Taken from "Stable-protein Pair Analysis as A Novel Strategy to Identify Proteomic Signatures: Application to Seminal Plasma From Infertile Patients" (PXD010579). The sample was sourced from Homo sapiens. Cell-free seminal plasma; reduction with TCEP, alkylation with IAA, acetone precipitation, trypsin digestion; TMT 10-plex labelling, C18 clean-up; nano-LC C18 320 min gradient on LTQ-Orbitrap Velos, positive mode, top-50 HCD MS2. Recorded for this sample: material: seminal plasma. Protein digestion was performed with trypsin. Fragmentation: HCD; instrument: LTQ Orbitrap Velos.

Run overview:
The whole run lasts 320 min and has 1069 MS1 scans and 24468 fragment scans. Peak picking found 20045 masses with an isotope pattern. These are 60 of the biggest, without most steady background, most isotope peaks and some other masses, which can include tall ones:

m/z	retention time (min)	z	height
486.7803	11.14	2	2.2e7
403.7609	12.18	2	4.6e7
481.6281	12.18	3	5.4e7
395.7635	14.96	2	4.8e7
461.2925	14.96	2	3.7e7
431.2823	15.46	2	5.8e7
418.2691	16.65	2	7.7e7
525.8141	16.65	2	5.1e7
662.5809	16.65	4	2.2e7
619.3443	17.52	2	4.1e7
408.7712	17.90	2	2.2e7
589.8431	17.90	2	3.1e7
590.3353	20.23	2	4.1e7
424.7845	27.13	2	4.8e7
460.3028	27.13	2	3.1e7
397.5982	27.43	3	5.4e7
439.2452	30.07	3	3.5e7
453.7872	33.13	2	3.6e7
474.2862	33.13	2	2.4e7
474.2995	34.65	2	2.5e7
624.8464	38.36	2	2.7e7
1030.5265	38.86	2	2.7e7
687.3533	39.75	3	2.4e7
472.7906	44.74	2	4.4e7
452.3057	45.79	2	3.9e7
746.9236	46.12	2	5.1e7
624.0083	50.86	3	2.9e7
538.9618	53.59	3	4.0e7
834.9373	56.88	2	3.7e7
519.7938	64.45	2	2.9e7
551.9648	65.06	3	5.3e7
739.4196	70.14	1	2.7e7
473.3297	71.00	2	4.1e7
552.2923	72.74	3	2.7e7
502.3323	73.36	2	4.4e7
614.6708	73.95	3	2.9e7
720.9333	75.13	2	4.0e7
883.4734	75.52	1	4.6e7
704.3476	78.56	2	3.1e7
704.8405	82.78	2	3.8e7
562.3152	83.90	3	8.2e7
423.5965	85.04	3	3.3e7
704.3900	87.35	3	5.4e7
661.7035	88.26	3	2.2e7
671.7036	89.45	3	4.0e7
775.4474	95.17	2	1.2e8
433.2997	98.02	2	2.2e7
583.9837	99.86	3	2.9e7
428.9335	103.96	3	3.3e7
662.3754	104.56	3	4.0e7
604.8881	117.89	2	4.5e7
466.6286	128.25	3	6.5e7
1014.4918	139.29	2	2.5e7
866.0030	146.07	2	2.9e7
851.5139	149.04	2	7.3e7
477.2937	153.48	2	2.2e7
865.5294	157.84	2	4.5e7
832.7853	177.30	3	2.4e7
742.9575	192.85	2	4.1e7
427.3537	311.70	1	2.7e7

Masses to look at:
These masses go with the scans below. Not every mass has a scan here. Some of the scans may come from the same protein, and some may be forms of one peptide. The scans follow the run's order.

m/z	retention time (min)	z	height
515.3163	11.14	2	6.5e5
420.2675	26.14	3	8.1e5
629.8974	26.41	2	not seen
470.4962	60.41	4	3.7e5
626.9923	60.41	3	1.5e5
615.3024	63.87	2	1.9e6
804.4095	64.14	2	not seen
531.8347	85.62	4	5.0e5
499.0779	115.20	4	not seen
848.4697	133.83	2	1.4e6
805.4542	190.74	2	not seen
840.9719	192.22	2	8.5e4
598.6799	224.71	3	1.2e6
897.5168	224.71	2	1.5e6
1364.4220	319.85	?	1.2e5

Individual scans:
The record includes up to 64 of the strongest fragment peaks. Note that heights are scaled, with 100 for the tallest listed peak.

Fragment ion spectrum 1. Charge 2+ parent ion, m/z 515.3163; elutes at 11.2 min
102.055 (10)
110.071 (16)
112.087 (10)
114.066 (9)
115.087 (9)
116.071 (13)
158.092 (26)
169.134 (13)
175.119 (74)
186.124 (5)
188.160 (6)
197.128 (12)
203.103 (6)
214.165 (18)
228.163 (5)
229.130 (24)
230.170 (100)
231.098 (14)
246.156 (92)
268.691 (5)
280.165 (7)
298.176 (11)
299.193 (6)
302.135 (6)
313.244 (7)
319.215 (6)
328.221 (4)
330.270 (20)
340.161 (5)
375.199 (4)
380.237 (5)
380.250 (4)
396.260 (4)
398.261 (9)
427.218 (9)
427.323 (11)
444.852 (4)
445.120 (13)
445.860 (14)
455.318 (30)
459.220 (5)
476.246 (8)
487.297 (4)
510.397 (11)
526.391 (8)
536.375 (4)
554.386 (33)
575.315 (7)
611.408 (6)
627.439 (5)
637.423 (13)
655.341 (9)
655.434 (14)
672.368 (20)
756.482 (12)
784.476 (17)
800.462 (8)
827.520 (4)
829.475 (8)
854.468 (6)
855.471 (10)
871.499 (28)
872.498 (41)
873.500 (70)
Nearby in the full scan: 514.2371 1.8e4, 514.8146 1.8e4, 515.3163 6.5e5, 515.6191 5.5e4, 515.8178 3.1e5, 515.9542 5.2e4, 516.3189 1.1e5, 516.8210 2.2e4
Sequence: (+229.16)-KPVTEAR (medium); else K(+229.16)PVTEAR (very low)
Positional isomers that this scan does not fully resolve.
From: Lactotransferrin (LTF, P02788)
Fragment matches for the first candidate:
E immonium: 102.055
R-NH3 immonium: 112.087
y1-NH3+: 158.092
int PV-CO: 169.134
y1+: 175.119
int PV: 197.128
int TE-CO: 203.103
y2-NH3+: 229.130
whole tag: 230.170
int TE: 231.098
y2+: 246.156
int PVT-H2O: 280.165
int PVT: 298.176
int TEA: 302.135
b4-H2O++: 319.215
b4++: 328.221
a1+: 330.270
y3+: 375.199
int PVTE: 427.218
a2+: 427.323
b2+: 455.318
y4-NH3+: 459.220
y4+: 476.246
a3+: 526.391
b3-H2O+: 536.375
b3+: 554.386
y5+: 575.315
a4+: 627.439
b4-H2O+: 637.423
y6-NH3+: 655.341
b4+: 655.434
y6+: 672.368
a5+: 756.482
b5+: 784.476

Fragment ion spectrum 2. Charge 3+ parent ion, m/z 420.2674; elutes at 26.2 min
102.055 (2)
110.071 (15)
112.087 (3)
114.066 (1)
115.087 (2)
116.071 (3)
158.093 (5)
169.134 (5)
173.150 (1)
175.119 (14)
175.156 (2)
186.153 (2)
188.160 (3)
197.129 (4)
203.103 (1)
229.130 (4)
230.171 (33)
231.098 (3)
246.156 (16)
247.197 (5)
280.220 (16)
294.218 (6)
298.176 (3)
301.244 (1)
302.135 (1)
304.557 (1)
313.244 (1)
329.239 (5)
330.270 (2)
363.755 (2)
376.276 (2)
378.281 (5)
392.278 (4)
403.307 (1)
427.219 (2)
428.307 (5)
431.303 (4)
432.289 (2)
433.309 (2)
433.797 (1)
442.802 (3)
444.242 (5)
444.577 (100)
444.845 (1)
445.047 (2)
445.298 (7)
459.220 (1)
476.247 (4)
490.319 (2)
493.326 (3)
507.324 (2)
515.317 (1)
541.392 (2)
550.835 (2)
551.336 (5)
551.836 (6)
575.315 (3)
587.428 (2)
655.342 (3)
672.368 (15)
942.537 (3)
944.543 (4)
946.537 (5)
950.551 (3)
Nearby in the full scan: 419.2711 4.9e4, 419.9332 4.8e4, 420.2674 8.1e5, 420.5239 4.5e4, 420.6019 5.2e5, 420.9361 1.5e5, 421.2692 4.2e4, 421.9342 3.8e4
Sequence: (+229.16)-K(+229.16)PVTEAR (high)
From: Lactotransferrin (LTF, P02788)
Fragment matches:
E immonium: 102.055
R-NH3 immonium: 112.087
y1-NH3+: 158.093
y1+: 175.119
y2-NH3+: 229.130
whole tag: 230.171
y2+: 246.156
b1++: 294.218
int PVT: 298.176
int TEA: 302.135
b3++: 392.278
int PVTE: 427.219
b4-H2O++: 433.797
b4++: 442.802
y4-NH3+: 459.220
y4+: 476.247
b5++: 507.324
y5+: 575.315
b1+: 587.428
y6-NH3+: 655.342
y6+: 672.368

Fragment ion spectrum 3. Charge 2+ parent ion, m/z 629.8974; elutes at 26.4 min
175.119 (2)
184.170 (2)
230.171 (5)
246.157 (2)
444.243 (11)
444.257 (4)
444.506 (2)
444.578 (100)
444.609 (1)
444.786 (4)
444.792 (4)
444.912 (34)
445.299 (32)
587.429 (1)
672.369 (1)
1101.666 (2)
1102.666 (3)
The same neutral mass as scan 2, at another charge and at about the same time. Recurring here: that scan's b1+, y1+, y2+ and y6+.
Sequence: (+229.16)-K(+229.16)PVTEAR (medium)
From: Lactotransferrin (LTF, P02788), if the peptide is right
Fragment matches:
y1+: 175.119
whole tag: 230.171
y2+: 246.157
b1+: 587.429
y6+: 672.369

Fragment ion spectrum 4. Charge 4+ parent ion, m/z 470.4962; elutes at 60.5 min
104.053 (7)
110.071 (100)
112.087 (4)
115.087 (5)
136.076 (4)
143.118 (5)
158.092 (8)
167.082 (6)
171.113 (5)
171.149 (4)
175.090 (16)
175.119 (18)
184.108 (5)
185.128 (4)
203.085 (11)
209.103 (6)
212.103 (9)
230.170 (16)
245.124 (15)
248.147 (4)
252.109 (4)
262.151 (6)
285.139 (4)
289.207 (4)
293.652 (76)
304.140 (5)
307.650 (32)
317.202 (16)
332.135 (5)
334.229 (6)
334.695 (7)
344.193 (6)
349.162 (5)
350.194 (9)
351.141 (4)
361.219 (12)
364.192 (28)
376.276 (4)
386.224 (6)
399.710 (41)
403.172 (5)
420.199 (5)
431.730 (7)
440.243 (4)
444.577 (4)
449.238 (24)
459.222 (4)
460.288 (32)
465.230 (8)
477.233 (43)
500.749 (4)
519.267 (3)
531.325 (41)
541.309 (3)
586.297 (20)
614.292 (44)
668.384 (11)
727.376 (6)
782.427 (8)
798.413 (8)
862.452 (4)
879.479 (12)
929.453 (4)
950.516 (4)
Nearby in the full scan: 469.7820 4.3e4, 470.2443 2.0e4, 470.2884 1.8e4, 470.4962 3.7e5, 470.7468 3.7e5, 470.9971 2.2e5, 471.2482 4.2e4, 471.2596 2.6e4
Sequence: (+229.16)-SC(+57.02)HLAMAPNHAVVSR (high)
From: Lactotransferrin (LTF, P02788)
Fragment matches:
M immonium: 104.053
H immonium: 110.071
R-NH3 immonium: 112.087
int AV-CO: 143.118
y1-NH3+: 158.092
int AV: 171.113
int AM-CO: 175.090
y1+: 175.119
int PN-CO: 184.108
int LA: 185.128
int AM: 203.085
int HA: 209.103
int PN: 212.103
whole tag: 230.170
y2-NH3+: 245.124
int NH: 252.109
y2+: 262.151
a1+: 289.207
b3++: 307.650
b1+: 317.202
y6++: 334.695
y3-NH3+: 344.193
int PNH: 349.162
y3+: 361.219
b4++: 364.192
b5++: 399.710
int APNH: 420.199
y8-NH3++: 431.730
y8++: 440.243
a2+: 449.238
b2-H2O+: 459.222
y4+: 460.288
b6++: 465.230
b2+: 477.233
b7++: 500.749
int PNHAV: 519.267
y5+: 531.325
a3+: 586.297
b3+: 614.292
y6+: 668.384
b4+: 727.376
y7+: 782.427
b5+: 798.413
y8-NH3+: 862.452
y8+: 879.479
b6+: 929.453
y9+: 950.516

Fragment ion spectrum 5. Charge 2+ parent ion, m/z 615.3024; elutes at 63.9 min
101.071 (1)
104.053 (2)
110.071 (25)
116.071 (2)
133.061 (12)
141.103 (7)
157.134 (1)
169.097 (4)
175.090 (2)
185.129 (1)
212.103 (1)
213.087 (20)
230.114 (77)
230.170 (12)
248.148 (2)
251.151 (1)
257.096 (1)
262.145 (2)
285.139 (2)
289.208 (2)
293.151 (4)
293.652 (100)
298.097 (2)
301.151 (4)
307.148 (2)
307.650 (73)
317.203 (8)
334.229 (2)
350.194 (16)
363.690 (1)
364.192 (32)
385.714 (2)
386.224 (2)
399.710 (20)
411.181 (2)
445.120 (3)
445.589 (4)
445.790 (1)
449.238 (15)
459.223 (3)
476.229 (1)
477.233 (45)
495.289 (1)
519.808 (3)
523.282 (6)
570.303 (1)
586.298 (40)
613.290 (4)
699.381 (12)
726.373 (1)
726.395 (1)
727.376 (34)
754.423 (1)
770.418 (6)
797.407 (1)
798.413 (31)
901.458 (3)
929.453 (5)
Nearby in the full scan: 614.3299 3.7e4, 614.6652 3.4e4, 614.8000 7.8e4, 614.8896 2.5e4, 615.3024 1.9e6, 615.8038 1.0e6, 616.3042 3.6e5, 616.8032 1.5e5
Relative to scan 4, the neutral mass is about 649.37 Da lighter. The peaks in common include scan 4's b1+, b2+, b4+, b4++, b5+, b5++ and b6+. Shifted by that mass: scan 4's y7+ to 133.061 (y1+ here), y8+ to 230.114 (y2+ here), y9+ to 301.151 (y3+ here).
Sequence: (+229.16)-SC(+57.02)HLAMAPN (high)
From: Lactotransferrin (LTF, P02788)
Fragment matches:
M immonium: 104.053
H immonium: 110.071
y1+: 133.061
int AP-CO: 141.103
int LA-CO: 157.134
int AP: 169.097
int LA: 185.129
y2-H2O+: 212.103
y2-NH3+: 213.087
y2+: 230.114
whole tag: 230.170
int HL: 251.151
a1+: 289.208
int C(+57.02)H: 298.097
y3+: 301.151
b1+: 317.203
b4++: 364.192
b5++: 399.710
int C(+57.02)HL: 411.181
a2+: 449.238
b2-H2O+: 459.223
b2+: 477.233
a3+: 586.298
a4+: 699.381
b4+: 727.376
a5+: 770.418
b5+: 798.413
a6+: 901.458
b6+: 929.453

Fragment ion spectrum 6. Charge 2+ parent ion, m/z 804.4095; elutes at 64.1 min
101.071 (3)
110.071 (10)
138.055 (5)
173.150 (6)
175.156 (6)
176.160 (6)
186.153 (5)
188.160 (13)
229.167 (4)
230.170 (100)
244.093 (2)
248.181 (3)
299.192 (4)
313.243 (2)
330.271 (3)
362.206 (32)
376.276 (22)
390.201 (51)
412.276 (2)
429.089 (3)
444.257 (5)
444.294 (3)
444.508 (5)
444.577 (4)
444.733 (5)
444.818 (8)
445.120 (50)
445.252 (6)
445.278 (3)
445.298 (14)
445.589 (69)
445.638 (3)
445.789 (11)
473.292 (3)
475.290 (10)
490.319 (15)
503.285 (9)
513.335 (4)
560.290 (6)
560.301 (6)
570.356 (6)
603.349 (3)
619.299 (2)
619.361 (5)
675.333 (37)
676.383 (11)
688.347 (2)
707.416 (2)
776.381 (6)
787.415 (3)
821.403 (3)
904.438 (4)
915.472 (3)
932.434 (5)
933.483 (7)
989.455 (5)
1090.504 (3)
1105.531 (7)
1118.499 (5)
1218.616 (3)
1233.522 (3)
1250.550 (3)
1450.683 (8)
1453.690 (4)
Sequence: (+229.16)-C(+57.02)IGDEQGENK(+229.16) (high)
From: Lactotransferrin (LTF, P02788)
Fragment matches:
Q immonium: 101.071
whole tag: 230.170
a1+: 362.206
y1+: 376.276
b1+: 390.201
y2-NH3+: 473.292
a2+: 475.290
y2+: 490.319
b2+: 503.285
b3+: 560.301
y3+: 619.361
b4+: 675.333
y4+: 676.383
y5-NH3+: 787.415
a6+: 904.438
y6-H2O+: 915.472
b6+: 932.434
y6+: 933.483
b7+: 989.455
a8+: 1090.504
y8+: 1105.531
b8+: 1118.499
y9+: 1218.616

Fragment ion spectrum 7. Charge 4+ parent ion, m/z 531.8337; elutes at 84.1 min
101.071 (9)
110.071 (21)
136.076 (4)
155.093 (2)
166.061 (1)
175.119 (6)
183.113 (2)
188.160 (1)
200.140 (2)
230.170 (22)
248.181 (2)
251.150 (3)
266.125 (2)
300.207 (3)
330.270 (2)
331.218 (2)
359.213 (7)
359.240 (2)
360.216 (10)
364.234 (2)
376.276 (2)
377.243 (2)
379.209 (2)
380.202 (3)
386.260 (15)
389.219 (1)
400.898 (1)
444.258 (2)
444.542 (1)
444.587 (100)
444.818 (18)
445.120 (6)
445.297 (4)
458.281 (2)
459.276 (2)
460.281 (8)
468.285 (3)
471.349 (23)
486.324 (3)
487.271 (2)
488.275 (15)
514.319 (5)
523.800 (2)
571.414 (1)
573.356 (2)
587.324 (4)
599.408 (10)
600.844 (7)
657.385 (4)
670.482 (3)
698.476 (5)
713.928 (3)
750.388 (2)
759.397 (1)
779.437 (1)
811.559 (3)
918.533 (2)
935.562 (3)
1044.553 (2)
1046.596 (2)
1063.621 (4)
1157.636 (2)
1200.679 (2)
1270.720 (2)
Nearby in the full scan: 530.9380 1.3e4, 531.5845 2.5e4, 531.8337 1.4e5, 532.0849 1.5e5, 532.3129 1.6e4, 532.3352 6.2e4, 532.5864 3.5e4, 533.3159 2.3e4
Sequence: LK(+229.16)QVLLHQQAK(+229.16)FGR (high)
From: Lactotransferrin (LTF, P02788)
Fragment matches:
Q immonium: 101.071
H immonium: 110.071
y1+: 175.119
whole tag: 230.170
b3++: 300.207
int LLH: 364.234
y3+: 379.209
y8+++: 400.898
y6++: 468.285
b2+: 471.349
y7-NH3++: 523.800
a3+: 571.414
b3+: 599.408
y8++: 600.844
y9++: 657.385
a4+: 670.482
b4+: 698.476
y10++: 713.928
b5+: 811.559
y6-NH3+: 918.533
y6+: 935.562
y7-NH3+: 1046.596
y7+: 1063.621
y8+: 1200.679

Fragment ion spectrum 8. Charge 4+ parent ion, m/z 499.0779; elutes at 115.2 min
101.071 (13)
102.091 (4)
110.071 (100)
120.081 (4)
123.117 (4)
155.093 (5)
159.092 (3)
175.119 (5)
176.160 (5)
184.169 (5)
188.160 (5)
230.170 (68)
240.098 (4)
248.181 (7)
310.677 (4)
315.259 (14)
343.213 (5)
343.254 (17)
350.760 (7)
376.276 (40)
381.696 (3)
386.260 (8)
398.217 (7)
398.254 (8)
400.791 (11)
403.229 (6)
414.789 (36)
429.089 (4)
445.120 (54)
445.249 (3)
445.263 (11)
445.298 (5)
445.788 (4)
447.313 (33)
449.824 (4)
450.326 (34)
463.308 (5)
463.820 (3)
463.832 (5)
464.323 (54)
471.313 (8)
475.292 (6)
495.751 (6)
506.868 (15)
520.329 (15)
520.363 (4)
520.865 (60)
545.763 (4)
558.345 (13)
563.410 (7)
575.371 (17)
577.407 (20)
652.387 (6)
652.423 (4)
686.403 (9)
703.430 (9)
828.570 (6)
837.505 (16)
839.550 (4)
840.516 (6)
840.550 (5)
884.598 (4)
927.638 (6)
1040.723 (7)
Sequence: (+229.16)-LK(+229.16)QVLLHQQAK(+229.16) (high)
From: Lactotransferrin (LTF, P02788)
Fragment matches:
Q immonium: 101.071
H immonium: 110.071
whole tag: 230.170
a1+: 315.259
b1+: 343.254
b2++: 350.760
y1+: 376.276
b3++: 414.789
y2+: 447.313
b4++: 464.323
b5++: 520.865
y3-NH3+: 558.345
y3+: 575.371
b6++: 577.407
y4-NH3+: 686.403
y4+: 703.430
b3+: 828.570
b4+: 927.638
b5+: 1040.723

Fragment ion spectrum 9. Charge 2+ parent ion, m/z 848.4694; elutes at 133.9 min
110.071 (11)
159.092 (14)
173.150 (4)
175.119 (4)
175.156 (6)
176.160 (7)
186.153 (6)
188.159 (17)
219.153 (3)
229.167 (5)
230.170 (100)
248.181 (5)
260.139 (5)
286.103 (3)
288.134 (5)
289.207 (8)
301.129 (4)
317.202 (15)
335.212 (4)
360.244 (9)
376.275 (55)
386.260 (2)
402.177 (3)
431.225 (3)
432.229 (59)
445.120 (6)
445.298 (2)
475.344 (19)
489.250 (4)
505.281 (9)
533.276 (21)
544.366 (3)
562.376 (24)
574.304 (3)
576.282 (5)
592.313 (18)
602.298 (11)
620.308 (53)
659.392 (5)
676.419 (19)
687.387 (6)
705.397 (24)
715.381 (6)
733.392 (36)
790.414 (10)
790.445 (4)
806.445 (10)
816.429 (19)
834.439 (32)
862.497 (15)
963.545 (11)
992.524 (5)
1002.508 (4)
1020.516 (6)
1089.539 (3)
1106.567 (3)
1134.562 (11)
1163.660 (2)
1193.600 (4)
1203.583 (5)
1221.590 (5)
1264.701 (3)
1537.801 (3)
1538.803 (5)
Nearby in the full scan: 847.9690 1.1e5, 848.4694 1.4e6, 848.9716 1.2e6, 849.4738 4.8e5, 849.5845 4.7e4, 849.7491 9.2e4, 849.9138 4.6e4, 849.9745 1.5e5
Sequence: (+229.16)-SDTSLTWNSVK(+229.16) (high)
From: Lactotransferrin (LTF, P02788)
Fragment matches:
W immonium: 159.092
whole tag: 230.170
int TW-CO: 260.139
int TW: 288.134
a1+: 289.207
int WN: 301.129
b1+: 317.202
y1+: 376.275
int TWN: 402.177
b2+: 432.229
y2+: 475.344
a3+: 505.281
b3+: 533.276
y3-H2O+: 544.366
y3+: 562.376
a4+: 592.313
b4-H2O+: 602.298
b4+: 620.308
y4-NH3+: 659.392
y4+: 676.419
a5+: 705.397
b5-H2O+: 715.381
b5+: 733.392
a6+: 806.445
b6-H2O+: 816.429
b6+: 834.439
y5+: 862.497
y6+: 963.545
a7+: 992.524
b7-H2O+: 1002.508
b7+: 1020.516
a8+: 1106.567
b8+: 1134.562
y8+: 1163.660
a9+: 1193.600
b9-H2O+: 1203.583
b9+: 1221.590
y9+: 1264.701

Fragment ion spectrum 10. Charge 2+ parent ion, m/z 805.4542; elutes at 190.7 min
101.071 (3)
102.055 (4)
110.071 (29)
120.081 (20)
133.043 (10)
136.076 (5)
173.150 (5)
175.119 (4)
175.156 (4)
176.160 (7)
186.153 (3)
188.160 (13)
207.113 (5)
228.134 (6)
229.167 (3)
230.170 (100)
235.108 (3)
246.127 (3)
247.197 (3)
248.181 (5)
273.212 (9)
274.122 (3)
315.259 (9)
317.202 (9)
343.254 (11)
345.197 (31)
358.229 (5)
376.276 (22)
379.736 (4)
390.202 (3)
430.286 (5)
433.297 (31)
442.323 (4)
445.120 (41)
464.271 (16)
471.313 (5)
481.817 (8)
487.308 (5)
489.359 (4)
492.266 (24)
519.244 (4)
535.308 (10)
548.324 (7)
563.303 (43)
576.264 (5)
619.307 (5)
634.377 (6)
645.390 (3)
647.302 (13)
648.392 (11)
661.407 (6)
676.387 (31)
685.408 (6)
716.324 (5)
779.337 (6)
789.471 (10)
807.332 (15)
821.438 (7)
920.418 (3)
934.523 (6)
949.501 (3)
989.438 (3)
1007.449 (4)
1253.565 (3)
Sequence: (+229.16)-DFALLC(+57.02)LDGK(+229.16) (high)
From: Lactotransferrin (LTF, P02788)
Fragment matches:
F immonium: 120.081
C(cam) immonium: 133.043
whole tag: 230.170
a1+: 317.202
b1+: 345.197
y1+: 376.276
y2+: 433.297
a2+: 464.271
b2+: 492.266
a3+: 535.308
y3+: 548.324
b3+: 563.303
a4+: 648.392
y4+: 661.407
b4+: 676.387
b5+: 789.471
y5+: 821.438
y6+: 934.523
b6+: 949.501

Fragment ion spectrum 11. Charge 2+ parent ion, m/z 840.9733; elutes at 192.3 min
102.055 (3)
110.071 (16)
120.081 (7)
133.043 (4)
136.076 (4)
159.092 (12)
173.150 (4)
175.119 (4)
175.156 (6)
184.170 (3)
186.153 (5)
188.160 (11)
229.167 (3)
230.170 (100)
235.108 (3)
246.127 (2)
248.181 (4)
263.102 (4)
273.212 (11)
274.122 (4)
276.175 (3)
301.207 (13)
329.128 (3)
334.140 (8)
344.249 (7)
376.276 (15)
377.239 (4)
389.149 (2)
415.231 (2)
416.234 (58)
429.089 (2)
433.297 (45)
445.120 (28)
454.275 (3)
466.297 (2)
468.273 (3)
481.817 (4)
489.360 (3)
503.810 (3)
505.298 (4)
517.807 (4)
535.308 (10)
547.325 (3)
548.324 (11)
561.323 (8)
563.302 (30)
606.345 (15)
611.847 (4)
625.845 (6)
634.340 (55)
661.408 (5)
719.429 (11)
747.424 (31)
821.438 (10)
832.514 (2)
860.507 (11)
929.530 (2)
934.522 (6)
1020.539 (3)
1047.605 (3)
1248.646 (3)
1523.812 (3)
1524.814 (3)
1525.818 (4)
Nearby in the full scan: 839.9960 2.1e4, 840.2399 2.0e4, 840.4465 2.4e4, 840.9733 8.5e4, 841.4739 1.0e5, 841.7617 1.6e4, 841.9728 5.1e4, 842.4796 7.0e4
Compared with scan 10, the neutral mass is about 71.04 Da heavier. Recurring here: scan 10's y1+, y2+, y3+, y4+, y5+ and y6+. Moved by the same mass: that scan's b1+ to 416.234 (b2+ here), b2+ to 563.302 (b3+ here), b3+ to 634.340 (b4+ here), b4+ to 747.424 (b5+ here), b5+ to 860.507 (b6+ here).
Sequence: (+229.16)-ADFALLC(+57.02)LDGK(+229.16) (high)
From: Lactotransferrin (LTF, P02788)
Fragment matches:
F immonium: 120.081
C(cam) immonium: 133.043
whole tag: 230.170
int DF-CO: 235.108
int LC(+57.02)-CO: 246.127
int DF: 263.102
a1+: 273.212
int LC(+57.02): 274.122
b1+: 301.207
int DFA: 334.140
y1+: 376.276
int C(+57.02)LD: 389.149
b2+: 416.234
y2+: 433.297
a3+: 535.308
y3+: 548.324
b3+: 563.302
a4+: 606.345
b4+: 634.340
y4+: 661.408
a5+: 719.429
b5+: 747.424
y5+: 821.438
a6+: 832.514
b6+: 860.507
y6+: 934.522
b7+: 1020.539
y7+: 1047.605
b9+: 1248.646

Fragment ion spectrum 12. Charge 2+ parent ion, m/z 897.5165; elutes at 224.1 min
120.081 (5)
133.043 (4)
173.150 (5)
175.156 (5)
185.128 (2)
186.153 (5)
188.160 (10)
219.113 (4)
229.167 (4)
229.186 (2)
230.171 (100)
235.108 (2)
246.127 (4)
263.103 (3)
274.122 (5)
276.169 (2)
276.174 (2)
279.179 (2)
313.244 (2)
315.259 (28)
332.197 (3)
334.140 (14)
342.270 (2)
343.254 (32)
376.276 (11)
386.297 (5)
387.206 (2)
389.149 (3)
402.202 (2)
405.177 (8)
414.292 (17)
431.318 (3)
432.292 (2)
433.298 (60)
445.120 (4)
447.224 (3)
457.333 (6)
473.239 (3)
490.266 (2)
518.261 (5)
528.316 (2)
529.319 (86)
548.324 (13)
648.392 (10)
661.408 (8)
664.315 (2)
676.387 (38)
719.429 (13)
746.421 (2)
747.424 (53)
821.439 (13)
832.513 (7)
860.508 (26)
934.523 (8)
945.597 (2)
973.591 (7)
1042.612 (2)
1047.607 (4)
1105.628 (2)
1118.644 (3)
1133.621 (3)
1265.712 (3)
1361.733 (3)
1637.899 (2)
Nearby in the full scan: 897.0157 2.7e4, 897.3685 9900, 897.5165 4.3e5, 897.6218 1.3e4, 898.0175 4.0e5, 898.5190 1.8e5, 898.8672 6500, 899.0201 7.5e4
Compared with scan 11, the neutral mass is about 113.09 Da heavier. Recurring here: scan 11's y1+, y2+, y3+, y4+, y5+, y6+ and y7+. Moved by the same mass: scan 11's b1+ to 414.292 (b2+ here), b2+ to 529.319 (b3+ here), b3+ to 676.387 (b4+ here), b4+ to 747.424 (b5+ here), b5+ to 860.508 (b6+ here).
Sequence: (+229.16)-LADFALLC(+57.02)LDGK(+229.16) (high)
From: Lactotransferrin (LTF, P02788)
Fragment matches:
F immonium: 120.081
C(cam) immonium: 133.043
int AL: 185.128
int FA: 219.113
whole tag: 230.171
int DF-CO: 235.108
int LC(+57.02)-CO: 246.127
int DF: 263.103
int LC(+57.02): 274.122
a1+: 315.259
int FAL: 332.197
int ADF: 334.140
b1+: 343.254
y1+: 376.276
a2+: 386.297
int LLC(+57.02): 387.206
int C(+57.02)LD: 389.149
int ADFA: 405.177
b2+: 414.292
y2+: 433.298
int DFAL: 447.224
b3+: 529.319
y3+: 548.324
a4+: 648.392
y4+: 661.408
b4+: 676.387
a5+: 719.429
b5+: 747.424
y5+: 821.439
a6+: 832.513
b6+: 860.508
y6+: 934.523
a7+: 945.597
b7+: 973.591
y7+: 1047.607
a8+: 1105.628
y8+: 1118.644
b8+: 1133.621
y9+: 1265.712
b10+: 1361.733

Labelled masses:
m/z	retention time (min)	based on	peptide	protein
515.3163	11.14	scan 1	(+229.16)-KPVTEAR (site uncertain)	LTF
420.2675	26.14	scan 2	(+229.16)-K(+229.16)PVTEAR	LTF
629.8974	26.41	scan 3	(+229.16)-K(+229.16)PVTEAR (uncertain)	LTF, if the peptide is right
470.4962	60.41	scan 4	(+229.16)-SC(+57.02)HLAMAPNHAVVSR	LTF
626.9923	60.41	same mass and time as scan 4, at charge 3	(+229.16)-SC(+57.02)HLAMAPNHAVVSR	LTF
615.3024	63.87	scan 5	(+229.16)-SC(+57.02)HLAMAPN	LTF
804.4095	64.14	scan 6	(+229.16)-C(+57.02)IGDEQGENK(+229.16)	LTF
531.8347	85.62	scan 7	LK(+229.16)QVLLHQQAK(+229.16)FGR	LTF
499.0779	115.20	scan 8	(+229.16)-LK(+229.16)QVLLHQQAK(+229.16)	LTF
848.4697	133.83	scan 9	(+229.16)-SDTSLTWNSVK(+229.16)	LTF
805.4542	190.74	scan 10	(+229.16)-DFALLC(+57.02)LDGK(+229.16)	LTF
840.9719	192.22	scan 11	(+229.16)-ADFALLC(+57.02)LDGK(+229.16)	LTF
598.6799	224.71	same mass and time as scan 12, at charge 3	(+229.16)-LADFALLC(+57.02)LDGK(+229.16)	LTF
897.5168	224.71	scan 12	(+229.16)-LADFALLC(+57.02)LDGK(+229.16)	LTF
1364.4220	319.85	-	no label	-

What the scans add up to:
- Scans 1, 2, 4, 5, 6, 7, 8, 9, 10, 11 and 12: 10 peptides of Lactotransferrin (LTF, P02788). These scans cover residues 463-473, 526-535, 587-598, 600-621 and 628-641 of its 710 residues. Scan 3 may belong here too.